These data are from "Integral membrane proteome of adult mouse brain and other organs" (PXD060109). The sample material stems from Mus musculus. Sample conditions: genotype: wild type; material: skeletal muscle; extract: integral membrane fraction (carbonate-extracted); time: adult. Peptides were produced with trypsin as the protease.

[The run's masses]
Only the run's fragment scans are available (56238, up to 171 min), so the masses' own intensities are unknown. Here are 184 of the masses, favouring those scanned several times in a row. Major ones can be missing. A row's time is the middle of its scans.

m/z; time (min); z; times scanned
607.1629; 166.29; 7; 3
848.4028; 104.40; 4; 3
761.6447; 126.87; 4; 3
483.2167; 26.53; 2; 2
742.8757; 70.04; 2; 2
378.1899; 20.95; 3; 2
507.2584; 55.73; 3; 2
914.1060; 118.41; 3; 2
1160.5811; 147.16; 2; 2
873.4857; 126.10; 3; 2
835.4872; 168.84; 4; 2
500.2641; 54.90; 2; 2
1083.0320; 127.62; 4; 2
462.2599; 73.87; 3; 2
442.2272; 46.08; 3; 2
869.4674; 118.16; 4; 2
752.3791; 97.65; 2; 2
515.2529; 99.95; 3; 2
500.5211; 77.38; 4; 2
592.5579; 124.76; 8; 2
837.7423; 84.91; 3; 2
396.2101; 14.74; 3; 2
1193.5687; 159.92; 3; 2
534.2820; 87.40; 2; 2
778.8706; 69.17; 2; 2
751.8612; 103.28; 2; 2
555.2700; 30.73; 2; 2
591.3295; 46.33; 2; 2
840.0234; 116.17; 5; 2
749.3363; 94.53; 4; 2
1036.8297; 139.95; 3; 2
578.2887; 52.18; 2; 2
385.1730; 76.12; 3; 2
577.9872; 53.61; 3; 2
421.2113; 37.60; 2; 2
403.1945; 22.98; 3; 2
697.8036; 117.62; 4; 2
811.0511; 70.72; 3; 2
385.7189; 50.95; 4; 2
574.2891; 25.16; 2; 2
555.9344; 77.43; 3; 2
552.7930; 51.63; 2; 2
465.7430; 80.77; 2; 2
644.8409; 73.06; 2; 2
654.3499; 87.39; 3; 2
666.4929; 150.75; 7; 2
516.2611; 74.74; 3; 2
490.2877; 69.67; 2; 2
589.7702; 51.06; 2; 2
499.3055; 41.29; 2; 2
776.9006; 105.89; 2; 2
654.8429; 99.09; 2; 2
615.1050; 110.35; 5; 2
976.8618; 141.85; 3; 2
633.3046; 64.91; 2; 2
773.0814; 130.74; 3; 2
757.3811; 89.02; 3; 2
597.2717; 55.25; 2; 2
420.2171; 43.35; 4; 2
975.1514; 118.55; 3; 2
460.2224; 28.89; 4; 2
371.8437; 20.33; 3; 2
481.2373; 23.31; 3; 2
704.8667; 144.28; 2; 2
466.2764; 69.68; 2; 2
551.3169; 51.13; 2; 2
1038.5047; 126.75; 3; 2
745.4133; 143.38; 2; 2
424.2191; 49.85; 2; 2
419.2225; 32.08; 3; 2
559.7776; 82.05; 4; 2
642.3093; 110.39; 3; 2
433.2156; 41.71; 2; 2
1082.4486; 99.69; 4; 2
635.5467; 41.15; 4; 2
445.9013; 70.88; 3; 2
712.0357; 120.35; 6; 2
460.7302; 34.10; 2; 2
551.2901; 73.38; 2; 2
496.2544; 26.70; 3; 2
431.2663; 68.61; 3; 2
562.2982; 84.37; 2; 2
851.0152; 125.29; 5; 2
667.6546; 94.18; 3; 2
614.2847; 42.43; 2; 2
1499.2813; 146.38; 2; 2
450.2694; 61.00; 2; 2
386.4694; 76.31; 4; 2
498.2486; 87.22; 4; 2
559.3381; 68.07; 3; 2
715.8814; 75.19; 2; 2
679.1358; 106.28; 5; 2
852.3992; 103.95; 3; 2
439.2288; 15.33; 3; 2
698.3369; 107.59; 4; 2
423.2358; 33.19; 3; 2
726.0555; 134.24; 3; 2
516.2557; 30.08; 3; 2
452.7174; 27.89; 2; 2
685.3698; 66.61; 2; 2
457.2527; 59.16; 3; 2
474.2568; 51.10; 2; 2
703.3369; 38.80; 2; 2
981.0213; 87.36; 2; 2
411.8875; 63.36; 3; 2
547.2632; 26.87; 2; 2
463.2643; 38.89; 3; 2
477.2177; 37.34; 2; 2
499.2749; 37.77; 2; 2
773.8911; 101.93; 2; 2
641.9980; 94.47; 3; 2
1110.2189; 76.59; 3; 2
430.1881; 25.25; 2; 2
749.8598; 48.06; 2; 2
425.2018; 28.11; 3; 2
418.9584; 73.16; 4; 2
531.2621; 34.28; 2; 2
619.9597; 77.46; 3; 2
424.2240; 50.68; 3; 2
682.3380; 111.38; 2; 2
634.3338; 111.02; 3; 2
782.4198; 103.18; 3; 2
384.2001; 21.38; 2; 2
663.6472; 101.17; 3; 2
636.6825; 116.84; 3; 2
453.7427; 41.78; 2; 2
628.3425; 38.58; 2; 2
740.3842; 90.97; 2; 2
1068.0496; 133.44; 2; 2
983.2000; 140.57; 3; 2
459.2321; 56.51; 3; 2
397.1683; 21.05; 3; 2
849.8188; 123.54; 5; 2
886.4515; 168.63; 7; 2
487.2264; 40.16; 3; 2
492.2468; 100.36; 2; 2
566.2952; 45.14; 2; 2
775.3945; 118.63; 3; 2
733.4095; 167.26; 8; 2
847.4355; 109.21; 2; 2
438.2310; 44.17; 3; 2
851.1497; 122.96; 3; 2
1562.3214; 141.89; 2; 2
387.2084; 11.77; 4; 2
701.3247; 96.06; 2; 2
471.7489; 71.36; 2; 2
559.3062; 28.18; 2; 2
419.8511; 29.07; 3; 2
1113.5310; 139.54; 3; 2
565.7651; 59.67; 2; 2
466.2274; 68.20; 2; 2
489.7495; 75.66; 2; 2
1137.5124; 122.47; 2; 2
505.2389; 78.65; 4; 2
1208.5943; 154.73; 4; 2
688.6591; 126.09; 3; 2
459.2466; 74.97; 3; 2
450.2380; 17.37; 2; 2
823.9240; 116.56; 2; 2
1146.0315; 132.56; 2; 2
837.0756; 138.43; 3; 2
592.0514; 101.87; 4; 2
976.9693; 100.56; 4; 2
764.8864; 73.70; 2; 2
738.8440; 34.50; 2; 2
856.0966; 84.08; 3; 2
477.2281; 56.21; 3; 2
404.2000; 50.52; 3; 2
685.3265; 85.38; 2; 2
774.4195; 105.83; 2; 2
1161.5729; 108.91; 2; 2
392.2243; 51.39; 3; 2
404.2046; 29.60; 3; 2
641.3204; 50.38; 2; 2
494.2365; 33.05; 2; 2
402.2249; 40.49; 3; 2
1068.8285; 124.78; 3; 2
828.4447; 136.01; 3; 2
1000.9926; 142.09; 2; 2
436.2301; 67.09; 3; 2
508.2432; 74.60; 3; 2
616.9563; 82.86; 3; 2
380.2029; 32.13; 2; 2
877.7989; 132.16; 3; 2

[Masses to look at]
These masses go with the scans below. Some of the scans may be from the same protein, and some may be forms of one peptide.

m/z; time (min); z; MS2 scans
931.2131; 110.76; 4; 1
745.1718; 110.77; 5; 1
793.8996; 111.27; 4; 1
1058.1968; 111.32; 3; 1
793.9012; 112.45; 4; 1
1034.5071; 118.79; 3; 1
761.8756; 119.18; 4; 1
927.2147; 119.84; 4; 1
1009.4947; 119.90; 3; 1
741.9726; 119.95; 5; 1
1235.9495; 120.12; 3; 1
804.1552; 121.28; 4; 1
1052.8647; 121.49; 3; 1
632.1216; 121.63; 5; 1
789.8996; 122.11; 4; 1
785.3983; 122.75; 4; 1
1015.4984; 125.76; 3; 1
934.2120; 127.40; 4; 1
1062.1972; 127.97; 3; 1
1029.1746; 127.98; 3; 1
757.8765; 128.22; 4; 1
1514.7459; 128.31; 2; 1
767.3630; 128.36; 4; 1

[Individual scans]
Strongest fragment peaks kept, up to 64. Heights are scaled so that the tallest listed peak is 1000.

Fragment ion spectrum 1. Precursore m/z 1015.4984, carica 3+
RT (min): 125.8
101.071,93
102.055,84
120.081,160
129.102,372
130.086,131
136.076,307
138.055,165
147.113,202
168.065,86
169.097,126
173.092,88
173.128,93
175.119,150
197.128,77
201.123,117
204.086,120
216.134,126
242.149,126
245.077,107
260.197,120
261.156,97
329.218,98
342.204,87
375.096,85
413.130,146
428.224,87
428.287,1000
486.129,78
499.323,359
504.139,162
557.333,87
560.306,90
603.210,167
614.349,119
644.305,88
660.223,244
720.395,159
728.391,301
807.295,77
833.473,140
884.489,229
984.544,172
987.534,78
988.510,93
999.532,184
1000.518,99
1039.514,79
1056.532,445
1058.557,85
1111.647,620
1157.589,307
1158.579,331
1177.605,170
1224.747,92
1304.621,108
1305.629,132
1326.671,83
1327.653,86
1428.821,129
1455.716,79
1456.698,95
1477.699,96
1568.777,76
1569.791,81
Possible identities:
- SKIVEYLQSYDEITAM[Oxidation]TGDGVNDAPALK: confident
From: Sarcoplasmic/endoplasmic reticulum calcium ATPase 1 (Atp2a1, Q8R429)
Fragment matches: imm Q = 101.071; imm E = 102.055; y1-H2O = 129.102; y1-NH3 = 130.086; imm Y = 136.076; y1 = 147.113; int. AP = 169.097; int. TA = 173.092; b2 = 216.134; int. LQ = 242.149; int. DE = 245.077; y2 = 260.197; b3 = 329.218; int. IVE = 342.204; b4 = 428.287; y5 = 499.323; b5 = 557.333; y6 = 614.349; y13-NH3(2+) = 644.305; b6 = 720.395; y7 = 728.391; b7 = 833.473; y9 = 884.489; y11-NH3 = 1039.514; y11 = 1056.532; y12 = 1157.589; y13 = 1304.621; y13 isotope = 1305.629; b11 = 1326.671; b12 = 1455.716; b13 = 1568.777; b13 isotope = 1569.791

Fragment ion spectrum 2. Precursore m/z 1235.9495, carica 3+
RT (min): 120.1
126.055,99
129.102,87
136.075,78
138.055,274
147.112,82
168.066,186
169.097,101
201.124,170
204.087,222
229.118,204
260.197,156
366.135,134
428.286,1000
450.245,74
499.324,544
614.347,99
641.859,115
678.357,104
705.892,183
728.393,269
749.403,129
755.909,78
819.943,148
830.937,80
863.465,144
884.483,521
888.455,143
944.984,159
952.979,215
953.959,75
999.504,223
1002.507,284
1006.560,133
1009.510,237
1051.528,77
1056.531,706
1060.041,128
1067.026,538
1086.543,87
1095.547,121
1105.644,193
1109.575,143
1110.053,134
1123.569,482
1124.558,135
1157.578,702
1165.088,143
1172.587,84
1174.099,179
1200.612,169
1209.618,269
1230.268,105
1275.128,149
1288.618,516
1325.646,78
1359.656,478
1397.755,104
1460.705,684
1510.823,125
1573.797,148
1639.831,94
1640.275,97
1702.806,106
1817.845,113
Relative to scan 1, this peptide measures about 661.35 Da heavier. Shared peaks include scan 1's y1, y2, y5, y6, y7, y9, y11 and y12.
Possible identities:
- VEPSHKSKIVEYLQSYDEITAMTGDGVNDAPALK: confident
From: Sarcoplasmic/endoplasmic reticulum calcium ATPase 1 (Atp2a1, Q8R429)
Fragment matches: y1-H2O = 129.102; imm Y = 136.075; y1 = 147.112; int. AP = 169.097; a2 = 201.124; b2 = 229.118; y2 = 260.197; y4 = 428.286; int. PSHK = 450.245; y5 = 499.324; y6 = 614.347; b6 = 678.357; y7 = 728.393; b13(2+) = 755.909; b14(2+) = 819.943; b15(2+) = 863.465; y9 = 884.483; b16(2+) = 944.984; y10 = 999.504; b17(2+) = 1002.507; b9 = 1006.560; y11 = 1056.531; b18(2+) = 1067.026; b10 = 1105.644; b19(2+) = 1123.569; y12 = 1157.578; b20-H2O(2+) = 1165.088; b20(2+) = 1174.099; b21-H2O(2+) = 1200.612; b21(2+) = 1209.618; prec-NH3(3+) = 1230.268; b22(2+) = 1275.128; y13 = 1288.618; b23(2+) = 1325.646; y14 = 1359.656; b12 = 1397.755; y15 = 1460.705; b13 = 1510.823; y16 = 1573.797; y17 = 1702.806; y18 = 1817.845

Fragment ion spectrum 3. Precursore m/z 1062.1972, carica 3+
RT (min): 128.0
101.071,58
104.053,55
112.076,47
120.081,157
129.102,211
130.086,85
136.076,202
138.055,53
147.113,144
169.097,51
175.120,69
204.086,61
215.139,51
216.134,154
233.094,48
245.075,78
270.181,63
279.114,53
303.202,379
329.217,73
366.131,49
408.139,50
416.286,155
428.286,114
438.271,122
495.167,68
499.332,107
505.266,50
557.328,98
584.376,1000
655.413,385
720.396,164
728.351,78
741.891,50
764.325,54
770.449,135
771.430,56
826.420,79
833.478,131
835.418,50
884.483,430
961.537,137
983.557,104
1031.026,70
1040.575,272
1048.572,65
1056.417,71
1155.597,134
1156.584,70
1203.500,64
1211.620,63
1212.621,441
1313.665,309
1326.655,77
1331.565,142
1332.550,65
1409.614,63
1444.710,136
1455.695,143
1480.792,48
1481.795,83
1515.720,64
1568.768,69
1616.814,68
Relative to scan 1, this peptide measures about 140.10 Da heavier. Recurring here: scan 1's b4, b5, b6, b7, b11, b12, b13 and y1. Moved by the same mass: that scan's y13 to 1444.710 (y14 here).
Possible identities:
- SKIVEYLQSYDEITAMTGDGVNDAPALK[Formyl]K: fairly confident
From: Sarcoplasmic/endoplasmic reticulum calcium ATPase 1 (Atp2a1, Q8R429)
Fragment matches: imm Q = 101.071; imm M = 104.053; y1-H2O = 129.102; y1-NH3 = 130.086; imm Y = 136.076; y1 = 147.113; int. AP = 169.097; int. IT = 215.139; b2 = 216.134; int. MT = 233.094; int. DE = 245.075; int. LK[Formyl] = 270.181; y2 = 303.202; b3 = 329.217; int. SYD = 366.131; int. YDE = 408.139; y3 = 416.286; b4 = 428.286; int. PALK[Formyl] = 438.271; int. IVEY = 505.266; b5 = 557.328; y5 = 584.376; y6 = 655.413; b6 = 720.396; b12(2+) = 728.351; b14-H2O(2+) = 826.420; b7 = 833.478; b14(2+) = 835.418; y8 = 884.483; b8 = 961.537; y9 = 983.557; y10 = 1040.575; b9 = 1048.572; y11 = 1155.597; b10 = 1211.620; y12 = 1212.621; y13 = 1313.665; b11 = 1326.655; y14 = 1444.710; b12 = 1455.695; b13 = 1568.768

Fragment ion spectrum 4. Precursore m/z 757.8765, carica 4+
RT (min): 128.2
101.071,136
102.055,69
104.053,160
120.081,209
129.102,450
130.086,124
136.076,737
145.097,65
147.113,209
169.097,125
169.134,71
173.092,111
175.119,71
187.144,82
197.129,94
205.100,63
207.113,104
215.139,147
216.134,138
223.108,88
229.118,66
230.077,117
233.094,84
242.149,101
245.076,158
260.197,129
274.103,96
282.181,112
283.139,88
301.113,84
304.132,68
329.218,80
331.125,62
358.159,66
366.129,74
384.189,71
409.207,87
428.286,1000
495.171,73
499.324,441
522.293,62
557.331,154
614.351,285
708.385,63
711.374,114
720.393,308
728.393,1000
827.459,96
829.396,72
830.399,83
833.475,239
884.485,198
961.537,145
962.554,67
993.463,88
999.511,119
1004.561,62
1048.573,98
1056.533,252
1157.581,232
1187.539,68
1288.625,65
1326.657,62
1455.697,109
Against scan 1, this peptide measures about 16.00 Da lighter. The peaks in common include that scan's y1, y2, y5, y6, y7, y9, y11 and y12. Shifted by that mass: scan 1's y13 to 1288.625.
Possible identities:
- SKIVEYLQSYDEITAMTGDGVNDAPALK: confident
From: Sarcoplasmic/endoplasmic reticulum calcium ATPase 1 (Atp2a1, Q8R429)
Fragment matches: imm Q = 101.071; imm E = 102.055; imm M = 104.053; y1-H2O = 129.102; y1-NH3 = 130.086; imm Y = 136.076; int. TA-CO = 145.097; y1 = 147.113; int. AP = 169.097; int. TA = 173.092; int. IT-CO = 187.144; int. IT-H2O = 197.129; int. MT-CO = 205.100; int. IT = 215.139; b2 = 216.134; int. VE = 229.118; int. ND = 230.077; int. MT = 233.094; int. LQ = 242.149; int. DE = 245.076; y2 = 260.197; int. TGD = 274.103; int. PAL = 282.181; int. NDA = 301.113; int. TAM = 304.132; b3 = 329.218; int. TGDG = 331.125; int. DEI = 358.159; int. SYD = 366.129; b4 = 428.286; int. SYDE = 495.171; y5 = 499.324; b5 = 557.331; y6 = 614.351; y7-NH3 = 711.374; b6 = 720.393; y7 = 728.393; y8 = 827.459; b7 = 833.475; y9 = 884.485; b8 = 961.537; y10 = 999.511; b9 = 1048.573; y11 = 1056.533; y12 = 1157.581; y13 = 1288.625; b11 = 1326.657; b12 = 1455.697

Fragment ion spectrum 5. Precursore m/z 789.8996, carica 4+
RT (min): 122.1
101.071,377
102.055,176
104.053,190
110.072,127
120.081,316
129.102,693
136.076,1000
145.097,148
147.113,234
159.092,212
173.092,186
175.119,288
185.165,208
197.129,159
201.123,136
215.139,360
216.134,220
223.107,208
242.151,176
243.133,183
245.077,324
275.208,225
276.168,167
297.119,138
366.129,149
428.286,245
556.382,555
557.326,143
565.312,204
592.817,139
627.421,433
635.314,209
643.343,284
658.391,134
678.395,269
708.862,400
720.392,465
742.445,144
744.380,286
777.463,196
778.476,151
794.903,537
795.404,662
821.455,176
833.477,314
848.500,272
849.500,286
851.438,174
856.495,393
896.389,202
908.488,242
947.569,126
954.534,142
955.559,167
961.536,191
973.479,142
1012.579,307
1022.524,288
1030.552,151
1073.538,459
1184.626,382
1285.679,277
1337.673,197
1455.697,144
Against scan 3, the neutral mass is about 28.00 Da lighter. Recurring here: scan 3's b2, b4, b5, b6, b7, b8, b12 and y1. Moved by the same mass: scan 3's y2 to 275.208, y5 to 556.382, y6 to 627.421, y8 to 856.495, y9 to 955.559.
Possible identities:
- SKIVEYLQSYDEITAMTGDGVNDAPALKK: confident
From: Sarcoplasmic/endoplasmic reticulum calcium ATPase 1 (Atp2a1, Q8R429)
Fragment matches: imm Q = 101.071; imm E = 102.055; imm M = 104.053; y1-H2O = 129.102; imm Y = 136.076; int. TA-CO = 145.097; y1 = 147.113; int. TA = 173.092; int. IT-H2O = 197.129; int. IT = 215.139; b2 = 216.134; int. LQ = 242.151; int. EI = 243.133; int. DE = 245.077; y2 = 275.208; int. SYD = 366.129; b4 = 428.286; y5 = 556.382; b5 = 557.326; y12(2+) = 592.817; y6 = 627.421; y13(2+) = 643.343; y14(2+) = 708.862; b6 = 720.392; y7 = 742.445; y15(2+) = 744.380; y16(2+) = 794.903; y16(2+) isotope = 795.404; b7 = 833.477; y17(2+) = 851.438; y8 = 856.495; y9 = 955.559; b8 = 961.536; y19(2+) = 973.479; y10 = 1012.579; b9-H2O = 1030.552; y12 = 1184.626; y13 = 1285.679; b12 = 1455.697

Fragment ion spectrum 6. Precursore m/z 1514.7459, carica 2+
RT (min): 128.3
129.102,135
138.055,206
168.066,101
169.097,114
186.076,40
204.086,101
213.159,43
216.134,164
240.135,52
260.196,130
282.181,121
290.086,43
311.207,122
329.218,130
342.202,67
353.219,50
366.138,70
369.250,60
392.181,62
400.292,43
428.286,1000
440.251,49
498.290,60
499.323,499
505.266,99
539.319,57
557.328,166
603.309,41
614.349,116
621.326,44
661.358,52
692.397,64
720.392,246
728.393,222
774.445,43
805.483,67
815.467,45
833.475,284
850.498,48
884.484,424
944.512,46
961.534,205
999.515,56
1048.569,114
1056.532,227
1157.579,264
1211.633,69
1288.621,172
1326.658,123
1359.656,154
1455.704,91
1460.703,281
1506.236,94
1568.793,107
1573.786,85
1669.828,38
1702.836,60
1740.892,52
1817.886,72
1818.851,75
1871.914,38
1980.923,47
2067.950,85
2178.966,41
The same neutral mass as scan 4, at another charge and at about the same time. Shared peaks include scan 4's y5, y6, y7, y9, y10, y11, y12 and y13.
Possible identities:
- SKIVEYLQSYDEITAMTGDGVNDAPALK: confident
From: Sarcoplasmic/endoplasmic reticulum calcium ATPase 1 (Atp2a1, Q8R429)
Fragment matches: y1-H2O = 129.102; int. AP = 169.097; int. IV = 213.159; b2 = 216.134; int. APA = 240.135; y2 = 260.196; int. PAL = 282.181; b3-H2O = 311.207; b3 = 329.218; int. IVE = 342.202; int. APAL = 353.219; int. VEY = 392.181; a4 = 400.292; b4 = 428.286; y5 = 499.323; int. IVEY = 505.266; b5-H2O = 539.319; b5 = 557.328; y6 = 614.349; a6 = 692.397; b6 = 720.392; y7 = 728.393; a7 = 805.483; b7-H2O = 815.467; b7 = 833.475; y9 = 884.484; b8-NH3 = 944.512; b8 = 961.534; y10 = 999.515; b9 = 1048.569; y11 = 1056.532; y12 = 1157.579; b10 = 1211.633; y13 = 1288.621; b11 = 1326.658; y14 = 1359.656; b12 = 1455.704; y15 = 1460.703; prec-NH3(2+) = 1506.236; b13 = 1568.793; y16 = 1573.786; b14 = 1669.828; y17 = 1702.836; b16 = 1871.914; y19 = 1980.923; y20 = 2067.950; y21-NH3 = 2178.966

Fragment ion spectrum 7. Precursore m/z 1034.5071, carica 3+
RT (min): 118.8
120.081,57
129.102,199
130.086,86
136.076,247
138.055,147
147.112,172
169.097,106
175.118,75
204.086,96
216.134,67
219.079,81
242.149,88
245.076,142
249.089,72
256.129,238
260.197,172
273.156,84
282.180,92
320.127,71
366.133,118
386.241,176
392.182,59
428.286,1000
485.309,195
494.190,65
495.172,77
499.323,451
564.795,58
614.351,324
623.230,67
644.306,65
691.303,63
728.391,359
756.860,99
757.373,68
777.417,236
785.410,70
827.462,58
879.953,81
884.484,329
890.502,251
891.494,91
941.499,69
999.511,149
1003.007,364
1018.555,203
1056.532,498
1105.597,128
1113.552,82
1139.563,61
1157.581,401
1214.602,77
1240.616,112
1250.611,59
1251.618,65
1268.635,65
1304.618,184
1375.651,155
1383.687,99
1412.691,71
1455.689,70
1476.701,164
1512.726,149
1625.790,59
Relative to scan 1, this peptide measures about 57.03 Da heavier. Recurring here: that scan's y1, y2, y5, y7, y9, y11, y12 and y13. Moved by the same mass: scan 1's b2 to 273.156, b3 to 386.241, b4 to 485.309, b5 to 614.351, b6 to 777.417.
Possible identities:
- SK[Carbamidomethyl]IVEYLQSYDEITAM[Oxidation]TGDGVNDAPALK: leaning
From: Sarcoplasmic/endoplasmic reticulum calcium ATPase 1 (Atp2a1, Q8R429), if the peptide is right
Fragment matches: y1-H2O = 129.102; y1-NH3 = 130.086; imm Y = 136.076; y1 = 147.112; int. AP = 169.097; int. AM[Oxidation] = 219.079; int. LQ = 242.149; int. DE = 245.076; int. M[Oxidation]T = 249.089; b2-NH3 = 256.129; y2 = 260.197; b2 = 273.156; int. PAL = 282.180; int. TAM[Oxidation] = 320.127; int. SYD = 366.133; b3 = 386.241; int. VEY = 392.182; y4 = 428.286; b4 = 485.309; int. QSYD = 494.190; int. SYDE = 495.172; y5 = 499.323; b5 = 614.351; y7 = 728.391; b12(2+) = 756.860; b6 = 777.417; y8 = 827.462; y9 = 884.484; b7 = 890.502; y10 = 999.511; b8 = 1018.555; y11 = 1056.532; b9 = 1105.597; y12-H2O = 1139.563; y12 = 1157.581; y13-CH4SO = 1240.616; b10-NH3 = 1251.618; y13 = 1304.618; y14 = 1375.651; b11 = 1383.687; y15 = 1476.701; b12 = 1512.726; b13 = 1625.790

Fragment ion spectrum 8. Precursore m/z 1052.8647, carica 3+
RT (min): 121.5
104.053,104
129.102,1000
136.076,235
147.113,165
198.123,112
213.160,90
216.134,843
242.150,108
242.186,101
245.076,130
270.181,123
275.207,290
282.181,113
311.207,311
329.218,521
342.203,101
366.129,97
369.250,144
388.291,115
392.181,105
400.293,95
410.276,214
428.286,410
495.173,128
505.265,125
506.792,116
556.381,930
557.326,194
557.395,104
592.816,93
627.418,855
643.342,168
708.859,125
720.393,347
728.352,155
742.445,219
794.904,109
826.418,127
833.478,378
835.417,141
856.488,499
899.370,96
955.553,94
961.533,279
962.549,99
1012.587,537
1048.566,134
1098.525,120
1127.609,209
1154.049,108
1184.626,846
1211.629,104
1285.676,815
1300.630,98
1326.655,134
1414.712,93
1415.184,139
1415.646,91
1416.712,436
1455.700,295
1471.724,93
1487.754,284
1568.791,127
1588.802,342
The same neutral mass as scan 5, in a different charge state. Recurring here: that scan's y9, y10, y12, y12(2+), y13, y13(2+), y14(2+) and y16(2+).
Possible identities:
- SKIVEYLQSYDEITAMTGDGVNDAPALKK: confident
From: Sarcoplasmic/endoplasmic reticulum calcium ATPase 1 (Atp2a1, Q8R429)
Fragment matches: imm M = 104.053; y1-H2O = 129.102; imm Y = 136.076; y1 = 147.113; b2-H2O = 198.123; int. IV = 213.160; b2 = 216.134; int. LQ = 242.150; int. KI = 242.186; int. DE = 245.076; y5-NH3(2+) = 270.181; y2 = 275.207; int. PAL = 282.181; b3-H2O = 311.207; b3 = 329.218; int. IVE = 342.203; int. SYD = 366.129; y3 = 388.291; int. VEY = 392.181; a4 = 400.293; b4-H2O = 410.276; b4 = 428.286; int. SYDE = 495.173; int. IVEY = 505.265; y10(2+) = 506.792; y5 = 556.381; b5 = 557.326; y12(2+) = 592.816; y6 = 627.418; y13(2+) = 643.342; y14(2+) = 708.859; b6 = 720.393; b12(2+) = 728.352; y7 = 742.445; y16(2+) = 794.904; b14-H2O(2+) = 826.418; b7 = 833.478; b14(2+) = 835.417; y8 = 856.488; y9 = 955.553; b8 = 961.533; y10 = 1012.587; b9 = 1048.566; y21(2+) = 1098.525; y11 = 1127.609; y22-NH3(2+) = 1154.049; y12 = 1184.626; b10 = 1211.629; y13 = 1285.676; y24(2+) = 1300.630; b11 = 1326.655; y14 = 1416.712; b12 = 1455.700; y15 = 1487.754; b13 = 1568.791; y16 = 1588.802

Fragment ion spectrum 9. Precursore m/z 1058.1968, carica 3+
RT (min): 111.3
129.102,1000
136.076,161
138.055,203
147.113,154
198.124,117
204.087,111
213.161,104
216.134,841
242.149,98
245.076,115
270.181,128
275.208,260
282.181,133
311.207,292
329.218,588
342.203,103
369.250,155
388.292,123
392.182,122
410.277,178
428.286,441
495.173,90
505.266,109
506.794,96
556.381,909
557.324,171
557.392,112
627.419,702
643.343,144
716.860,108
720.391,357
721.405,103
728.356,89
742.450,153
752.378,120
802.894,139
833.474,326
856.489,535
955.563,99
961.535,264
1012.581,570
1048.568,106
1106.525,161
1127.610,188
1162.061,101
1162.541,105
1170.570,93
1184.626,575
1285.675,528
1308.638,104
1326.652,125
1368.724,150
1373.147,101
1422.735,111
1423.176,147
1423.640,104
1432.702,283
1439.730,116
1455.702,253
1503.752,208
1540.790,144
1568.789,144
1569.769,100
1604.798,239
Relative to scan 8, the neutral mass is about 16.00 Da heavier. The peaks in common include that scan's y8, y9, y10, y10(2+), y11, y12, y13 and y13(2+). Moved by the same mass, divided by the ion's charge: that scan's y14 to 1432.702, y14(2+) to 716.860, y15 to 1503.752, y16 to 1604.798, y16(2+) to 802.894.
Possible identities:
- SKIVEYLQSYDEITAM[Oxidation]TGDGVNDAPALKK: confident
From: Sarcoplasmic/endoplasmic reticulum calcium ATPase 1 (Atp2a1, Q8R429)
Fragment matches: y1-H2O = 129.102; imm Y = 136.076; y1 = 147.113; b2-H2O = 198.124; int. IV = 213.161; b2 = 216.134; int. LQ = 242.149; int. DE = 245.076; y5-NH3(2+) = 270.181; y2 = 275.208; int. PAL = 282.181; b3-H2O = 311.207; b3 = 329.218; int. IVE = 342.203; y3 = 388.292; int. VEY = 392.182; b4-H2O = 410.277; b4 = 428.286; int. SYDE = 495.173; int. IVEY = 505.266; y10(2+) = 506.794; y5 = 556.381; b5 = 557.324; y6 = 627.419; y13(2+) = 643.343; y14(2+) = 716.860; b6 = 720.391; b12(2+) = 728.356; y7 = 742.450; y15(2+) = 752.378; y16(2+) = 802.894; b7 = 833.474; y8 = 856.489; y9 = 955.563; b8 = 961.535; y10 = 1012.581; b9 = 1048.568; y21(2+) = 1106.525; y11 = 1127.610; y22(2+) = 1170.570; y12 = 1184.626; y13 = 1285.675; y24(2+) = 1308.638; b11 = 1326.652; y25(2+) = 1373.147; y14 = 1432.702; b12 = 1455.702; y15 = 1503.752; a13 = 1540.790; b13 = 1568.789; y16 = 1604.798

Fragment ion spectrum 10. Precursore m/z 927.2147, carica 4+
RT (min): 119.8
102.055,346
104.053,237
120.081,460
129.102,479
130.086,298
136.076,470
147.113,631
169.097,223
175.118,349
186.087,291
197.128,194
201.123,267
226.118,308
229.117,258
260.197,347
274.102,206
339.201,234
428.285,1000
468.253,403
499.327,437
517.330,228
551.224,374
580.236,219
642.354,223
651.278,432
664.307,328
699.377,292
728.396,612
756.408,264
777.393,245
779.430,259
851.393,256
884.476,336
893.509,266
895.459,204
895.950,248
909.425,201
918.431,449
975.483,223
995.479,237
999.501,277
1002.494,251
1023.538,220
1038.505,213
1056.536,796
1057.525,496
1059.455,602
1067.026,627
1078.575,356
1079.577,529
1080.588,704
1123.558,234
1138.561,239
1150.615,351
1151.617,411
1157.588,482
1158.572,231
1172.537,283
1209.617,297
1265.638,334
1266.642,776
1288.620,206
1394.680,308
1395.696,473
Same neutral mass as scan 2, in a different charge state and at about the same time. Recurring here: that scan's y4, y5, y7, y9, y10, y11, y12 and y13.
Possible identities:
- VEPSHKSKIVEYLQSYDEITAMTGDGVNDAPALK: fairly confident
From: Sarcoplasmic/endoplasmic reticulum calcium ATPase 1 (Atp2a1, Q8R429)
Fragment matches: imm E = 102.055; imm M = 104.053; y1-H2O = 129.102; y1-NH3 = 130.086; imm Y = 136.076; y1 = 147.113; int. AP = 169.097; a2 = 201.123; b2 = 229.117; y2 = 260.197; int. TGD = 274.102; y4 = 428.285; y5 = 499.327; b12(2+) = 699.377; y7 = 728.396; y9 = 884.476; y18(2+) = 909.425; y10 = 999.501; b17(2+) = 1002.494; y11-H2O = 1038.505; y11 = 1056.536; b18(2+) = 1067.026; b19(2+) = 1123.558; y12 = 1157.588; b21(2+) = 1209.617; b22-NH3(2+) = 1266.642; y13 = 1288.620

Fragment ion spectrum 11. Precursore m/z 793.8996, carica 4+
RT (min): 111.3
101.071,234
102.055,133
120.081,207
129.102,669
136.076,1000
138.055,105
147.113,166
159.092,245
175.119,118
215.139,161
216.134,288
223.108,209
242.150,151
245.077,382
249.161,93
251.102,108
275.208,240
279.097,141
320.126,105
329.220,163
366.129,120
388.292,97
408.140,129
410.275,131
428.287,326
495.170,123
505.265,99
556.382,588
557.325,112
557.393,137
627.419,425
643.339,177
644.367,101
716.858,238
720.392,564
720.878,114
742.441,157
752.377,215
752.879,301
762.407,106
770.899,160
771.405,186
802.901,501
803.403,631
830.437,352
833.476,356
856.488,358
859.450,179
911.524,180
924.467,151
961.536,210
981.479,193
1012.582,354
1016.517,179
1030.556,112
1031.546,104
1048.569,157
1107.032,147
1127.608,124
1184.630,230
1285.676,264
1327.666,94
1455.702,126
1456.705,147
The same neutral mass as scan 9, in a different charge state and at about the same time. Recurring here: that scan's y10, y11, y12, y13, y13(2+), y14(2+), y15(2+) and y16(2+).
Possible identities:
- SKIVEYLQSYDEITAM[Oxidation]TGDGVNDAPALKK: confident
From: Sarcoplasmic/endoplasmic reticulum calcium ATPase 1 (Atp2a1, Q8R429)
Fragment matches: imm Q = 101.071; imm E = 102.055; y1-H2O = 129.102; imm Y = 136.076; y1 = 147.113; int. IT = 215.139; b2 = 216.134; int. SY-CO = 223.108; int. LQ = 242.150; int. DE = 245.077; int. SY = 251.102; y2 = 275.208; int. YD = 279.097; int. TAM[Oxidation] = 320.126; b3 = 329.220; int. SYD = 366.129; y3 = 388.292; int. YDE = 408.140; b4-H2O = 410.275; b4 = 428.287; int. SYDE = 495.170; int. IVEY = 505.265; y5 = 556.382; b5 = 557.325; y6 = 627.419; y13(2+) = 643.339; y14(2+) = 716.858; b6 = 720.392; y7 = 742.441; y15(2+) = 752.377; y15(2+) isotope = 752.879; y16-CH4SO(2+) = 770.899; y16-CH4SO(2+) isotope = 771.405; y16(2+) = 802.901; y16(2+) isotope = 803.403; b7 = 833.476; y8 = 856.488; y17(2+) = 859.450; b8 = 961.536; y19(2+) = 981.479; y10 = 1012.582; b9-H2O = 1030.556; b9-NH3 = 1031.546; b9 = 1048.569; y11 = 1127.608; y12 = 1184.630; y13 = 1285.676; b12 = 1455.702; b12 isotope = 1456.705

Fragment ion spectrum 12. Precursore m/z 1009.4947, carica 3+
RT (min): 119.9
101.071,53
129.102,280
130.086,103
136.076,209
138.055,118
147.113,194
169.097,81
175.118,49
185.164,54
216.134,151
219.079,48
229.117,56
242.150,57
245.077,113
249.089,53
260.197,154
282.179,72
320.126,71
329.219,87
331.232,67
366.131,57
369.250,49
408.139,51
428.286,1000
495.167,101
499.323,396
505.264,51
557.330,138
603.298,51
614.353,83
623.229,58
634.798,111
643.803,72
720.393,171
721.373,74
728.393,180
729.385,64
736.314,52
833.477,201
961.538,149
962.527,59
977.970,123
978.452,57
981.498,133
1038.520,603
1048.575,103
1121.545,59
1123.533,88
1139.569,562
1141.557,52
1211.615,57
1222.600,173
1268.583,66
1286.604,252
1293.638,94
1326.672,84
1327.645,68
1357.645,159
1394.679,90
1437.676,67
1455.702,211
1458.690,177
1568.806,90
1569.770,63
Compared with scan 1, this peptide measures about 18.01 Da lighter. The peaks in common include scan 1's b6, b7, b12, y1, y2, y5, y6 and y7. Shifted by that mass: that scan's y11 to 1038.520, y12 to 1139.569, y13 to 1286.604.
Possible identities:
- SKIVEYLQSYDEITAM[Oxidation]TGD[Dehydrated]GVNDAPALK: fairly confident
From: Sarcoplasmic/endoplasmic reticulum calcium ATPase 1 (Atp2a1, Q8R429)
Fragment matches: imm Q = 101.071; y1-H2O = 129.102; y1-NH3 = 130.086; imm Y = 136.076; y1 = 147.113; int. AP = 169.097; b2 = 216.134; int. AM[Oxidation] = 219.079; int. VE = 229.117; int. LQ = 242.150; int. DE = 245.077; int. M[Oxidation]T = 249.089; y2 = 260.197; int. PAL = 282.179; int. TAM[Oxidation] = 320.126; b3 = 329.219; y3 = 331.232; int. SYD = 366.131; int. YDE = 408.139; b4 = 428.286; y5 = 499.323; int. IVEY = 505.264; b5 = 557.330; y6 = 614.353; y13-H2O(2+) = 634.798; y13(2+) = 643.803; b6 = 720.393; y7 = 728.393; b7 = 833.477; b8 = 961.538; y10 = 981.498; y11 = 1038.520; b9 = 1048.575; y12 = 1139.569; y13-CH4SO = 1222.600; y13-H2O = 1268.583; y13 = 1286.604; y14-CH4SO = 1293.638; y14 = 1357.645; b12 = 1455.702; y15 = 1458.690

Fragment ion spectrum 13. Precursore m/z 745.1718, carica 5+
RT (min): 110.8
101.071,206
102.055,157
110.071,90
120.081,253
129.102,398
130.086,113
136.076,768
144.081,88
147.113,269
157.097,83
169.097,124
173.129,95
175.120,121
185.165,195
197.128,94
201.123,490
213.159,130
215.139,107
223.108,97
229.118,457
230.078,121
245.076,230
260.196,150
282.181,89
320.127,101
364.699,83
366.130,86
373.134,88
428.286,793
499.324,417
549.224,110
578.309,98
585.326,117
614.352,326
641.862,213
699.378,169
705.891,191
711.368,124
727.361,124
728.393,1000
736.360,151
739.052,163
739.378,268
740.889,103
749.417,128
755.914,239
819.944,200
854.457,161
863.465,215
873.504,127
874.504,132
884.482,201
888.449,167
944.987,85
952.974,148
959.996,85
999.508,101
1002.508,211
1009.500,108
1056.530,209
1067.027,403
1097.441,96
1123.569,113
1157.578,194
Relative to scan 10, the neutral mass is about 15.99 Da heavier. The peaks in common include that scan's y2, y4, y5, y7, y9, y10, y11 and y12.
Possible identities:
- VEPSHKSKIVEYLQSYDEITAM[Oxidation]TGDGVNDAPALK: confident
From: Sarcoplasmic/endoplasmic reticulum calcium ATPase 1 (Atp2a1, Q8R429)
Fragment matches: imm Q = 101.071; imm E = 102.055; imm H = 110.071; y1-H2O = 129.102; y1-NH3 = 130.086; imm Y = 136.076; y1 = 147.113; int. GV = 157.097; int. AP = 169.097; int. IV-CO = 185.165; int. IT-H2O = 197.128; a2 = 201.123; int. IV = 213.159; int. IT = 215.139; b2 = 229.118; int. ND = 230.078; int. DE = 245.076; y2 = 260.196; int. PAL = 282.181; int. TAM[Oxidation] = 320.127; y7(2+) = 364.699; int. SYD = 366.130; y4 = 428.286; y5 = 499.324; y6 = 614.352; b12(2+) = 699.378; y7-NH3 = 711.368; y7 = 728.393; b13(2+) = 755.914; b14(2+) = 819.944; b15-H2O(2+) = 854.457; b15(2+) = 863.465; y9 = 884.482; b16(2+) = 944.987; y10 = 999.508; b17(2+) = 1002.508; y11 = 1056.530; b18(2+) = 1067.027; b19(2+) = 1123.569; y12 = 1157.578

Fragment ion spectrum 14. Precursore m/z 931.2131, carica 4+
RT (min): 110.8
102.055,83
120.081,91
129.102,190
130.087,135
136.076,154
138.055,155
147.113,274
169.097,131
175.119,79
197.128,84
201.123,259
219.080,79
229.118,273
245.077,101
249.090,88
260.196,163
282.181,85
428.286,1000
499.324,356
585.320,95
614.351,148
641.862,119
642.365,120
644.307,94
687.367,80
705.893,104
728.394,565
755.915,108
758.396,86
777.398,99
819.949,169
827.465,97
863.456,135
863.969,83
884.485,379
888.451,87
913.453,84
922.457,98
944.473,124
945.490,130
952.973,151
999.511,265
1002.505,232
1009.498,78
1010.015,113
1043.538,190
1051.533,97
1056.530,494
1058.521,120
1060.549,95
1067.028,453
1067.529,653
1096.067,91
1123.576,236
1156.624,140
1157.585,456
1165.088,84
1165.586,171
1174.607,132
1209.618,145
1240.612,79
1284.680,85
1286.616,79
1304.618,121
The same neutral mass as scan 13, in a different charge state and at about the same time. The peaks in common include that scan's y4, y5, y6, y7, y9, y10, y11 and y12.
Possible identities:
- VEPSHKSKIVEYLQSYDEITAM[Oxidation]TGDGVNDAPALK: confident
From: Sarcoplasmic/endoplasmic reticulum calcium ATPase 1 (Atp2a1, Q8R429)
Fragment matches: imm E = 102.055; y1-H2O = 129.102; y1-NH3 = 130.087; imm Y = 136.076; y1 = 147.113; int. AP = 169.097; a2 = 201.123; int. AM[Oxidation] = 219.080; b2 = 229.118; int. DE = 245.077; int. M[Oxidation]T = 249.090; y2 = 260.196; int. PAL = 282.181; y4 = 428.286; y5 = 499.324; y6 = 614.351; y13-NH3(2+) = 644.307; y7 = 728.394; b13(2+) = 755.915; b14(2+) = 819.949; y8 = 827.465; b15(2+) = 863.456; y9 = 884.485; y10 = 999.511; b17(2+) = 1002.505; y11 = 1056.530; b18-NH3(2+) = 1058.521; b18(2+) = 1067.028; b18(2+) isotope = 1067.529; b19(2+) = 1123.576; y12 = 1157.585; b20-H2O(2+) = 1165.088; b20-NH3(2+) = 1165.586; b21(2+) = 1209.618; y13-CH4SO = 1240.612; y13-H2O = 1286.616; y13 = 1304.618

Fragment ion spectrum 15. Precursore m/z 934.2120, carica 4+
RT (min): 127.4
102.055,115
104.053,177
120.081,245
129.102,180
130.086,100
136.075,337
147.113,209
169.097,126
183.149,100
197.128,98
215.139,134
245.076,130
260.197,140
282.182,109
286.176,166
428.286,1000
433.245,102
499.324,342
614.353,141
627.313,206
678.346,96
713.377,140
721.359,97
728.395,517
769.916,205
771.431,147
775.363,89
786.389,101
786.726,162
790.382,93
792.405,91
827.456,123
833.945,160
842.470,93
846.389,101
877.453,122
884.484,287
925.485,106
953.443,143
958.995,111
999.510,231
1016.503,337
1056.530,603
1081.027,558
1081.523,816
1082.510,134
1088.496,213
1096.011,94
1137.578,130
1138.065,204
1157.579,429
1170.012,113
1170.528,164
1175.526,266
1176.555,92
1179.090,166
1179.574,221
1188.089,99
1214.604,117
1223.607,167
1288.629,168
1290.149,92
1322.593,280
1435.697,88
Possible identities:
- VEPSHKS[Formyl]KIVEYLQSYDEITAMTGDGVNDAPALK: doubtful
- VEPSHKSK[Formyl]IVEYLQSYDEITAMTGDGVNDAPALK: doubtful
- VEPSHK[Formyl]SKIVEYLQSYDEITAMTGDGVNDAPALK: doubtful
- VEPS[Formyl]HKSKIVEYLQSYDEITAMTGDGVNDAPALK: doubtful
From: Sarcoplasmic/endoplasmic reticulum calcium ATPase 1 (Atp2a1, Q8R429), if the peptide is right
Fragment matches (top candidate): imm E = 102.055; imm M = 104.053; y1-H2O = 129.102; y1-NH3 = 130.086; imm Y = 136.075; y1 = 147.113; int. AP = 169.097; int. IT-H2O = 197.128; int. IT = 215.139; int. DE = 245.076; y2 = 260.197; int. PAL = 282.182; int. ITA = 286.176; y4 = 428.286; y5 = 499.324; y6 = 614.353; b12(2+) = 713.377; y7 = 728.395; b13(2+) = 769.916; b7-H2O = 775.363; b20(3+) = 792.405; y8 = 827.456; b14(2+) = 833.945; b15(2+) = 877.453; y9 = 884.484; b16(2+) = 958.995; y10 = 999.510; b17(2+) = 1016.503; y11 = 1056.530; b18(2+) = 1081.027; b18(2+) isotope = 1081.523; b19(2+) = 1137.578; y12 = 1157.579; b20-H2O(2+) = 1179.090; b20-NH3(2+) = 1179.574; b20(2+) = 1188.089; b21-H2O(2+) = 1214.604; b21(2+) = 1223.607; y13 = 1288.629

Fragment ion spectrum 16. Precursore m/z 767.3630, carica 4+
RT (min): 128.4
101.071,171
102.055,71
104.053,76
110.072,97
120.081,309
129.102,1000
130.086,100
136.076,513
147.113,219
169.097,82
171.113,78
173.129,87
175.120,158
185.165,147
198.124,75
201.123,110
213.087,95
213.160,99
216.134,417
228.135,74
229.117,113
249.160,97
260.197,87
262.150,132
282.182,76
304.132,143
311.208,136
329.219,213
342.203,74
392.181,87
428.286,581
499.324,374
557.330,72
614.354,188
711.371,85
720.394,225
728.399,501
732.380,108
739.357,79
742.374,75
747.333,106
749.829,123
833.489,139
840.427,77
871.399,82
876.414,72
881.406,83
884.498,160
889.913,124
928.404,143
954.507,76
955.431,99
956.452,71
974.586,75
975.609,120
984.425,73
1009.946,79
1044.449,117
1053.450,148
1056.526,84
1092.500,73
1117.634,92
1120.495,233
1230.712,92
Relative to scan 6, this peptide measures about 37.95 Da heavier. Shared peaks include that scan's b6, b7, y2, y5, y6, y7, y9 and y11.
Possible identities:
- SKIVEYLQSYDEITAMTGDGVNDAPALK, carrying a calcium ion in place of two protons (+37.947 Da) at an undetermined site: fairly confident
From: Sarcoplasmic/endoplasmic reticulum calcium ATPase 1 (Atp2a1, Q8R429)
Fragment matches: imm Q = 101.071; imm E = 102.055; imm M = 104.053; y1-H2O = 129.102; y1-NH3 = 130.086; imm Y = 136.076; y1 = 147.113; int. AP = 169.097; int. IV-CO = 185.165; b2-H2O = 198.124; int. VE-CO = 201.123; int. IV = 213.160; b2 = 216.134; int. VE = 229.117; y2 = 260.197; int. PAL = 282.182; int. TAM = 304.132; b3-H2O = 311.208; b3 = 329.219; int. IVE = 342.203; int. VEY = 392.181; b4 = 428.286; y5 = 499.324; b5 = 557.330; y6 = 614.354; y7-NH3 = 711.371; b6 = 720.394; y7 = 728.399; b12(2+) = 747.333; b7 = 833.489; b15-NH3(2+) = 881.406; y9 = 884.498; b15(2+) = 889.913; y18(2+) = 928.404; b16(2+) = 955.431; y19(2+) = 1009.946; y20-H2O(2+) = 1044.449; y20(2+) = 1053.450; y11 = 1056.526; b20(2+) = 1120.495

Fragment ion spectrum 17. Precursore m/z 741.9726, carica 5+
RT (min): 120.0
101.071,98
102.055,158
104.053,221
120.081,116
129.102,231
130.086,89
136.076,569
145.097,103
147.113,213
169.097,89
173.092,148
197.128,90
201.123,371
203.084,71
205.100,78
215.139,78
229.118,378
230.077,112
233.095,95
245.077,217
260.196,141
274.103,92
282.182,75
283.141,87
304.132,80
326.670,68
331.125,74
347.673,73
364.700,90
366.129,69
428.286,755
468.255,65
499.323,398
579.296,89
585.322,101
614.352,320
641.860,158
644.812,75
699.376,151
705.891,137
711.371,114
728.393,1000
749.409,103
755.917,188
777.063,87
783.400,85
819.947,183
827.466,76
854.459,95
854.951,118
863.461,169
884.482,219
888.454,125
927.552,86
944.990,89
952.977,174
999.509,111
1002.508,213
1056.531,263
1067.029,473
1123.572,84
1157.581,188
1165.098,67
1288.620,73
The same neutral mass as scan 2, at another charge and at about the same time. Recurring here: scan 2's y5, y6, y7, y9, y10, y11, y12 and y13.
Possible identities:
- VEPSHKSKIVEYLQSYDEITAMTGDGVNDAPALK: confident
From: Sarcoplasmic/endoplasmic reticulum calcium ATPase 1 (Atp2a1, Q8R429)
Fragment matches: imm Q = 101.071; imm E = 102.055; imm M = 104.053; y1-H2O = 129.102; y1-NH3 = 130.086; imm Y = 136.076; int. TA-CO = 145.097; y1 = 147.113; int. AP = 169.097; int. TA = 173.092; int. IT-H2O = 197.128; a2 = 201.123; int. AM = 203.084; int. MT-CO = 205.100; int. IT = 215.139; b2 = 229.118; int. ND = 230.077; int. MT = 233.095; int. DE = 245.077; y2 = 260.196; int. TGD = 274.103; int. PAL = 282.182; int. TAM = 304.132; int. TGDG = 331.125; y7(2+) = 364.700; int. SYD = 366.129; y4 = 428.286; y5 = 499.323; y12(2+) = 579.296; y6 = 614.352; y13(2+) = 644.812; b12(2+) = 699.376; y7-NH3 = 711.371; y7 = 728.393; b13(2+) = 755.917; b14(2+) = 819.947; y8 = 827.466; b15-H2O(2+) = 854.459; b15-NH3(2+) = 854.951; b15(2+) = 863.461; y9 = 884.482; b16(2+) = 944.990; y10 = 999.509; b17(2+) = 1002.508; y11 = 1056.531; b18(2+) = 1067.029; b19(2+) = 1123.572; y12 = 1157.581; b20-H2O(2+) = 1165.098; y13 = 1288.620

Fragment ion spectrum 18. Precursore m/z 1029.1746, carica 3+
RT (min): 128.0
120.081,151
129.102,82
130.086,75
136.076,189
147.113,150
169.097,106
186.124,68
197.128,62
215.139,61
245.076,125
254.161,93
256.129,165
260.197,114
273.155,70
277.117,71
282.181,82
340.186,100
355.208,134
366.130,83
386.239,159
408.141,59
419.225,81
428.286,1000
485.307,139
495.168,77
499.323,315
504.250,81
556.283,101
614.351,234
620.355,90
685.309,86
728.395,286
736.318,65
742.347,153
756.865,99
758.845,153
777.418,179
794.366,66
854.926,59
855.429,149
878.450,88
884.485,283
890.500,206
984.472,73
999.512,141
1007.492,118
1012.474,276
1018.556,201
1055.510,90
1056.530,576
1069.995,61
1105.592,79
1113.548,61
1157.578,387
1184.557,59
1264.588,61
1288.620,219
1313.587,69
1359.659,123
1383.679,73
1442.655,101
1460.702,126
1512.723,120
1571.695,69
Compared with scan 6, this peptide measures about 57.02 Da heavier. Shared peaks include scan 6's y7, y9, y10, y11, y12, y13, y14 and y15. Shifted by that mass: that scan's b2 to 273.155, b3 to 386.239, b4 to 485.307, b5 to 614.351, b6 to 777.418.
Possible identities:
- SK[Carbamidomethyl]IVEYLQSYDEITAMTGDGVNDAPALK: tentative
- [Carbamidomethyl]-SKIVEYLQSYDEITAMTGDGVNDAPALK: doubtful
From: Sarcoplasmic/endoplasmic reticulum calcium ATPase 1 (Atp2a1, Q8R429), if the peptide is right
Fragment matches (top candidate): y1-H2O = 129.102; y1-NH3 = 130.086; imm Y = 136.076; y1 = 147.113; int. AP = 169.097; int. IT-H2O = 197.128; int. IT = 215.139; int. DE = 245.076; b2-NH3 = 256.129; y2 = 260.197; b2 = 273.155; int. PAL = 282.181; int. SYD = 366.130; b3 = 386.239; int. YDE = 408.141; y4 = 428.286; b4 = 485.307; y5 = 499.323; b5 = 614.351; y7 = 728.395; b12(2+) = 756.865; b6 = 777.418; b14-H2O(2+) = 854.926; y9 = 884.485; b7 = 890.500; y10 = 999.512; b8 = 1018.556; y11 = 1056.530; b9 = 1105.592; y12 = 1157.578; y13 = 1288.620; y14 = 1359.659; b11 = 1383.679; y15 = 1460.702; b12 = 1512.723

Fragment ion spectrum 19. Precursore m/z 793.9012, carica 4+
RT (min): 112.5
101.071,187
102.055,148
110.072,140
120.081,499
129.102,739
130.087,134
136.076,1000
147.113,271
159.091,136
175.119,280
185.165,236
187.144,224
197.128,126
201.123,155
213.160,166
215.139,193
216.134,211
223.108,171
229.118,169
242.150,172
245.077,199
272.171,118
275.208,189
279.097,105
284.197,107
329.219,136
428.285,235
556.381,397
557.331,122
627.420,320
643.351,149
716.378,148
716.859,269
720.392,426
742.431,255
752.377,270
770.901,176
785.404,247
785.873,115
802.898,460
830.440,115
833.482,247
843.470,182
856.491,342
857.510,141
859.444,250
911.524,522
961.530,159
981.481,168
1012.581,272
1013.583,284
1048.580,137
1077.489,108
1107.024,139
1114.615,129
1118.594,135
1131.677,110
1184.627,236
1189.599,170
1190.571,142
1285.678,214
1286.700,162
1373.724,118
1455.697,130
Same precursor as scan 11. Shared peaks include scan 11's y10, y12, y13, y14(2+), y15(2+), y16(2+), y17(2+) and y19(2+).
Possible identities:
- SKIVEYLQSYDEITAM[Oxidation]TGDGVNDAPALKK: confident
From: Sarcoplasmic/endoplasmic reticulum calcium ATPase 1 (Atp2a1, Q8R429)
Fragment matches: imm Q = 101.071; imm E = 102.055; y1-H2O = 129.102; y1-NH3 = 130.087; imm Y = 136.076; y1 = 147.113; int. IV-CO = 185.165; int. IT-CO = 187.144; int. IT-H2O = 197.128; int. VE-CO = 201.123; int. IV = 213.160; int. IT = 215.139; b2 = 216.134; int. VE = 229.118; int. LQ = 242.150; int. DE = 245.077; y2 = 275.208; int. YD = 279.097; b3 = 329.219; b4 = 428.285; y5 = 556.381; b5 = 557.331; y6 = 627.420; y14(2+) = 716.859; b6 = 720.392; y15(2+) = 752.377; y16-CH4SO(2+) = 770.901; y16(2+) = 802.898; b7 = 833.482; y8 = 856.491; y17(2+) = 859.444; b8 = 961.530; y19(2+) = 981.481; y10 = 1012.581; y10 isotope = 1013.583; b9 = 1048.580; y12 = 1184.627; y13 = 1285.678; b12 = 1455.697

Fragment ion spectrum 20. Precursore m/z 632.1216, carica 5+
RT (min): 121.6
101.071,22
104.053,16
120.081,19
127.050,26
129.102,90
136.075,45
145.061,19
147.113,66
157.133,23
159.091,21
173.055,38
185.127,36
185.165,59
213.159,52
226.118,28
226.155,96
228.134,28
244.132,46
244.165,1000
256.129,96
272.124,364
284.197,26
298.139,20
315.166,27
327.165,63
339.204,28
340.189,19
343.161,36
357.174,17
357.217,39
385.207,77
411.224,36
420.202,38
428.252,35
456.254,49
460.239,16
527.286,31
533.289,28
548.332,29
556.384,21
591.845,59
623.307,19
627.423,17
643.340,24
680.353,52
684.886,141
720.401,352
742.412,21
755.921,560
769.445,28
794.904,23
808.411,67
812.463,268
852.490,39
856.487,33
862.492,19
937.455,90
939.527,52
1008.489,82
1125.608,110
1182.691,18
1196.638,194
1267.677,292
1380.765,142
Same neutral mass as scan 8, in a different charge state and at about the same time. Recurring here: scan 8's b6, y1, y5, y6, y8, y13(2+) and y16(2+).
Possible identities:
- SKIVEYLQSYDEITAMTGDGVNDAPALKK: fairly confident
From: Sarcoplasmic/endoplasmic reticulum calcium ATPase 1 (Atp2a1, Q8R429)
Fragment matches: imm Q = 101.071; imm M = 104.053; y1-H2O = 129.102; imm Y = 136.075; y1 = 147.113; y5 = 556.384; y6 = 627.423; y13(2+) = 643.340; b6 = 720.401; y16(2+) = 794.904; y8 = 856.487; y13-H2O = 1267.677
Further peaks fit a co-eluting peptide: GDVLAAWSGIRPLVTDPK/3 at m/z 632.35, with b2 = 173.055; y2 = 244.165; b3 = 272.124; b4 = 385.207; y4 = 460.239; b6 = 527.286; y7 = 769.445; y11 = 1182.691

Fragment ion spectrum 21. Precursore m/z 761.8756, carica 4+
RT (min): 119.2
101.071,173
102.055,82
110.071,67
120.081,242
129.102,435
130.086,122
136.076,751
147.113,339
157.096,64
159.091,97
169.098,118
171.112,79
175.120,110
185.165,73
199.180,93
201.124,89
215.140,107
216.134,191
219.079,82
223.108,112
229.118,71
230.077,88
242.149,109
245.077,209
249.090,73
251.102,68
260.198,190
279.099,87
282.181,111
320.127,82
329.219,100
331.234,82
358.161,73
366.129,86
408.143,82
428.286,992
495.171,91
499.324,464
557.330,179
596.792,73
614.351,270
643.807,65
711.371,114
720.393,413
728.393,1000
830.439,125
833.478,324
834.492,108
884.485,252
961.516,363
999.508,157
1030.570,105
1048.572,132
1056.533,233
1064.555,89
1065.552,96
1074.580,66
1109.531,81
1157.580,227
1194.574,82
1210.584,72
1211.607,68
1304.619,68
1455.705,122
Same neutral mass as scan 1, at another charge, but 7 min earlier. Recurring here: scan 1's y2, y5, y6, y7, y9, y11, y12 and y13.
Possible identities:
- SKIVEYLQSYDEITAM[Oxidation]TGDGVNDAPALK: confident
From: Sarcoplasmic/endoplasmic reticulum calcium ATPase 1 (Atp2a1, Q8R429)
Fragment matches: imm Q = 101.071; imm E = 102.055; y1-H2O = 129.102; y1-NH3 = 130.086; imm Y = 136.076; y1 = 147.113; int. GV = 157.096; int. AP = 169.098; int. VE-CO = 201.124; int. IT = 215.140; b2 = 216.134; int. AM[Oxidation] = 219.079; int. SY-CO = 223.108; int. VE = 229.118; int. ND = 230.077; int. LQ = 242.149; int. DE = 245.077; int. M[Oxidation]T = 249.090; int. SY = 251.102; y2 = 260.198; int. YD = 279.099; int. PAL = 282.181; int. TAM[Oxidation] = 320.127; b3 = 329.219; y3 = 331.234; int. DEI = 358.161; int. SYD = 366.129; int. YDE = 408.143; b4 = 428.286; int. SYDE = 495.171; y5 = 499.324; b5 = 557.330; y6 = 614.351; y13-H2O(2+) = 643.807; y7-NH3 = 711.371; b6 = 720.393; y7 = 728.393; b7 = 833.478; y9 = 884.485; y10 = 999.508; b9 = 1048.572; y11 = 1056.533; y12 = 1157.580; y13 = 1304.619; b12 = 1455.705

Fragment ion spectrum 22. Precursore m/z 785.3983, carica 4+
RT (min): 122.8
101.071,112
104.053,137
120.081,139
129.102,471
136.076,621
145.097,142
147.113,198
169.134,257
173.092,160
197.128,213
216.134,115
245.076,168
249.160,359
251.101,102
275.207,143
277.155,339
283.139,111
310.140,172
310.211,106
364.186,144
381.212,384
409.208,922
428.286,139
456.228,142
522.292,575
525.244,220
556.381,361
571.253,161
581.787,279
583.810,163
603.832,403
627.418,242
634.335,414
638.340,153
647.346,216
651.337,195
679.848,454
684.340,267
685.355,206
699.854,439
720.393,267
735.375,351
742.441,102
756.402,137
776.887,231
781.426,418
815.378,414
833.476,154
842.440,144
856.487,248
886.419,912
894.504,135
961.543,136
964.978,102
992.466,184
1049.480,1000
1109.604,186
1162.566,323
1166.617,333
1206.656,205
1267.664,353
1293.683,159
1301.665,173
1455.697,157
Relative to scan 5, this peptide measures about 18.01 Da lighter. Shared peaks include scan 5's b7, b12, y1, y2, y5, y6, y7 and y8. Moved by the same mass, divided by the ion's charge: that scan's y12 to 1166.617, y12(2+) to 583.810, y13 to 1267.664, y13(2+) to 634.335, y14(2+) to 699.854.
Possible identities:
- SKIVEYLQSYDEITAMTGD[Dehydrated]GVNDAPALKK: fairly confident
From: Sarcoplasmic/endoplasmic reticulum calcium ATPase 1 (Atp2a1, Q8R429)
Fragment matches: imm Q = 101.071; imm M = 104.053; y1-H2O = 129.102; imm Y = 136.076; y1 = 147.113; b2 = 216.134; y2 = 275.207; b4 = 428.286; y5 = 556.381; y12(2+) = 583.810; y6 = 627.418; y13(2+) = 634.335; y14(2+) = 699.854; b6 = 720.393; y15(2+) = 735.375; y7 = 742.441; y16-H2O(2+) = 776.887; b7 = 833.476; y17(2+) = 842.440; y8 = 856.487; y12 = 1166.617; y13 = 1267.664; b12 = 1455.697

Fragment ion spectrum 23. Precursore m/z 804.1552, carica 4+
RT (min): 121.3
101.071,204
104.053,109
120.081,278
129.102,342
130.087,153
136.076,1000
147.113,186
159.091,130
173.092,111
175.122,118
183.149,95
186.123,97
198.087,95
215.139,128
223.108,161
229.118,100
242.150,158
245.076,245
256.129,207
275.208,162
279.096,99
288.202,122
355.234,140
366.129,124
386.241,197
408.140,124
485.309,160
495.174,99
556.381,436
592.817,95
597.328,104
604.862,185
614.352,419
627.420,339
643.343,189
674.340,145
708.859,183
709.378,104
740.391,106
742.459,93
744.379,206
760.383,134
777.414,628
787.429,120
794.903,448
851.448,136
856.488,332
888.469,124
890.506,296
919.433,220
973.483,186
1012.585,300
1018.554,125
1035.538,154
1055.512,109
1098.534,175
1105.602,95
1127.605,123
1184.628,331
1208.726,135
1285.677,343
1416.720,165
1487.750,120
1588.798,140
Compared with scan 8, this peptide measures about 57.02 Da heavier. The peaks in common include scan 8's y13, y13(2+), y14, y14(2+), y15, y16, y16(2+) and y21(2+). Moved by the same mass: that scan's b3 to 386.241, b4 to 485.309, b5 to 614.352, b6 to 777.414, b7 to 890.506.
Possible identities:
- [Carbamidomethyl]-SKIVEYLQSYDEITAMTGDGVNDAPALKK: tentative
- SK[Carbamidomethyl]IVEYLQSYDEITAMTGDGVNDAPALKK: doubtful
From: Sarcoplasmic/endoplasmic reticulum calcium ATPase 1 (Atp2a1, Q8R429), if the peptide is right
Fragment matches (top candidate): imm Q = 101.071; imm M = 104.053; y1-H2O = 129.102; y1-NH3 = 130.087; imm Y = 136.076; y1 = 147.113; int. TA = 173.092; int. IT = 215.139; int. VE = 229.118; int. LQ = 242.150; int. DE = 245.076; b2-NH3 = 256.129; y2 = 275.208; int. YD = 279.096; int. SYD = 366.129; b3 = 386.241; int. YDE = 408.140; b4 = 485.309; int. SYDE = 495.174; y5 = 556.381; y12(2+) = 592.817; b5-NH3 = 597.328; b5 = 614.352; y6 = 627.420; y13(2+) = 643.343; y14(2+) = 708.859; y15(2+) = 744.379; b6-NH3 = 760.383; b6 = 777.414; y16(2+) = 794.903; y17(2+) = 851.448; y8 = 856.488; b7 = 890.506; y19(2+) = 973.483; y10 = 1012.585; b8 = 1018.554; y21(2+) = 1098.534; b9 = 1105.602; y11 = 1127.605; y12 = 1184.628; y13 = 1285.677; y14 = 1416.720; y15 = 1487.750; y16 = 1588.798

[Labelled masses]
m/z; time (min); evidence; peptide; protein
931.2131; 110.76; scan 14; VEPSHKSKIVEYLQSYDEITAM[Oxidation]TGDGVNDAPALK; Atp2a1
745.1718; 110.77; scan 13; VEPSHKSKIVEYLQSYDEITAM[Oxidation]TGDGVNDAPALK; Atp2a1
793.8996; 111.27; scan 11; SKIVEYLQSYDEITAM[Oxidation]TGDGVNDAPALKK; Atp2a1
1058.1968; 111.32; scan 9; SKIVEYLQSYDEITAM[Oxidation]TGDGVNDAPALKK; Atp2a1
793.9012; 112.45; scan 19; SKIVEYLQSYDEITAM[Oxidation]TGDGVNDAPALKK; Atp2a1
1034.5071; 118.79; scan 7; SK[Carbamidomethyl]IVEYLQSYDEITAM[Oxidation]TGDGVNDAPALK (uncertain); Atp2a1, if the peptide is right
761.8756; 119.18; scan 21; SKIVEYLQSYDEITAM[Oxidation]TGDGVNDAPALK; Atp2a1
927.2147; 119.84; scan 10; VEPSHKSKIVEYLQSYDEITAMTGDGVNDAPALK; Atp2a1
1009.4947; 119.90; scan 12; SKIVEYLQSYDEITAM[Oxidation]TGD[Dehydrated]GVNDAPALK; Atp2a1
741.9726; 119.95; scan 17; VEPSHKSKIVEYLQSYDEITAMTGDGVNDAPALK; Atp2a1
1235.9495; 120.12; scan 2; VEPSHKSKIVEYLQSYDEITAMTGDGVNDAPALK; Atp2a1
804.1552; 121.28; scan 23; [Carbamidomethyl]-SKIVEYLQSYDEITAMTGDGVNDAPALKK (uncertain); Atp2a1, if the peptide is right
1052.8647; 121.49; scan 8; SKIVEYLQSYDEITAMTGDGVNDAPALKK; Atp2a1
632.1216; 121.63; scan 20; SKIVEYLQSYDEITAMTGDGVNDAPALKK; Atp2a1
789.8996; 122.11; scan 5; SKIVEYLQSYDEITAMTGDGVNDAPALKK; Atp2a1
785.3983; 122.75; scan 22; SKIVEYLQSYDEITAMTGD[Dehydrated]GVNDAPALKK; Atp2a1
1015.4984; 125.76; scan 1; SKIVEYLQSYDEITAM[Oxidation]TGDGVNDAPALK; Atp2a1
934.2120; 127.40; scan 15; VEPSHKS[Formyl]KIVEYLQSYDEITAMTGDGVNDAPALK (only a guess); Atp2a1, if the peptide is right
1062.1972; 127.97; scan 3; SKIVEYLQSYDEITAMTGDGVNDAPALK[Formyl]K; Atp2a1
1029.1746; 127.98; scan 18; SK[Carbamidomethyl]IVEYLQSYDEITAMTGDGVNDAPALK (uncertain); Atp2a1, if the peptide is right
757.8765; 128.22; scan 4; SKIVEYLQSYDEITAMTGDGVNDAPALK; Atp2a1
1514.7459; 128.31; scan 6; SKIVEYLQSYDEITAMTGDGVNDAPALK; Atp2a1
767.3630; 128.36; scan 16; SKIVEYLQSYDEITAMTGDGVNDAPALK, carrying a calcium ion in place of two protons (+37.947 Da) at an undetermined site; Atp2a1

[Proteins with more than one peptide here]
- Scans 1, 2, 3, 4, 5, 6, 8, 9, 10, 11, 12, 13, 14, 16, 17, 19, 20, 21 and 22: 3 peptides of Sarcoplasmic/endoplasmic reticulum calcium ATPase 1 (Atp2a1, Q8R429). These scans cover residues 679-713 of its 994 residues. Scans 7, 15, 18 and 23 may belong here too.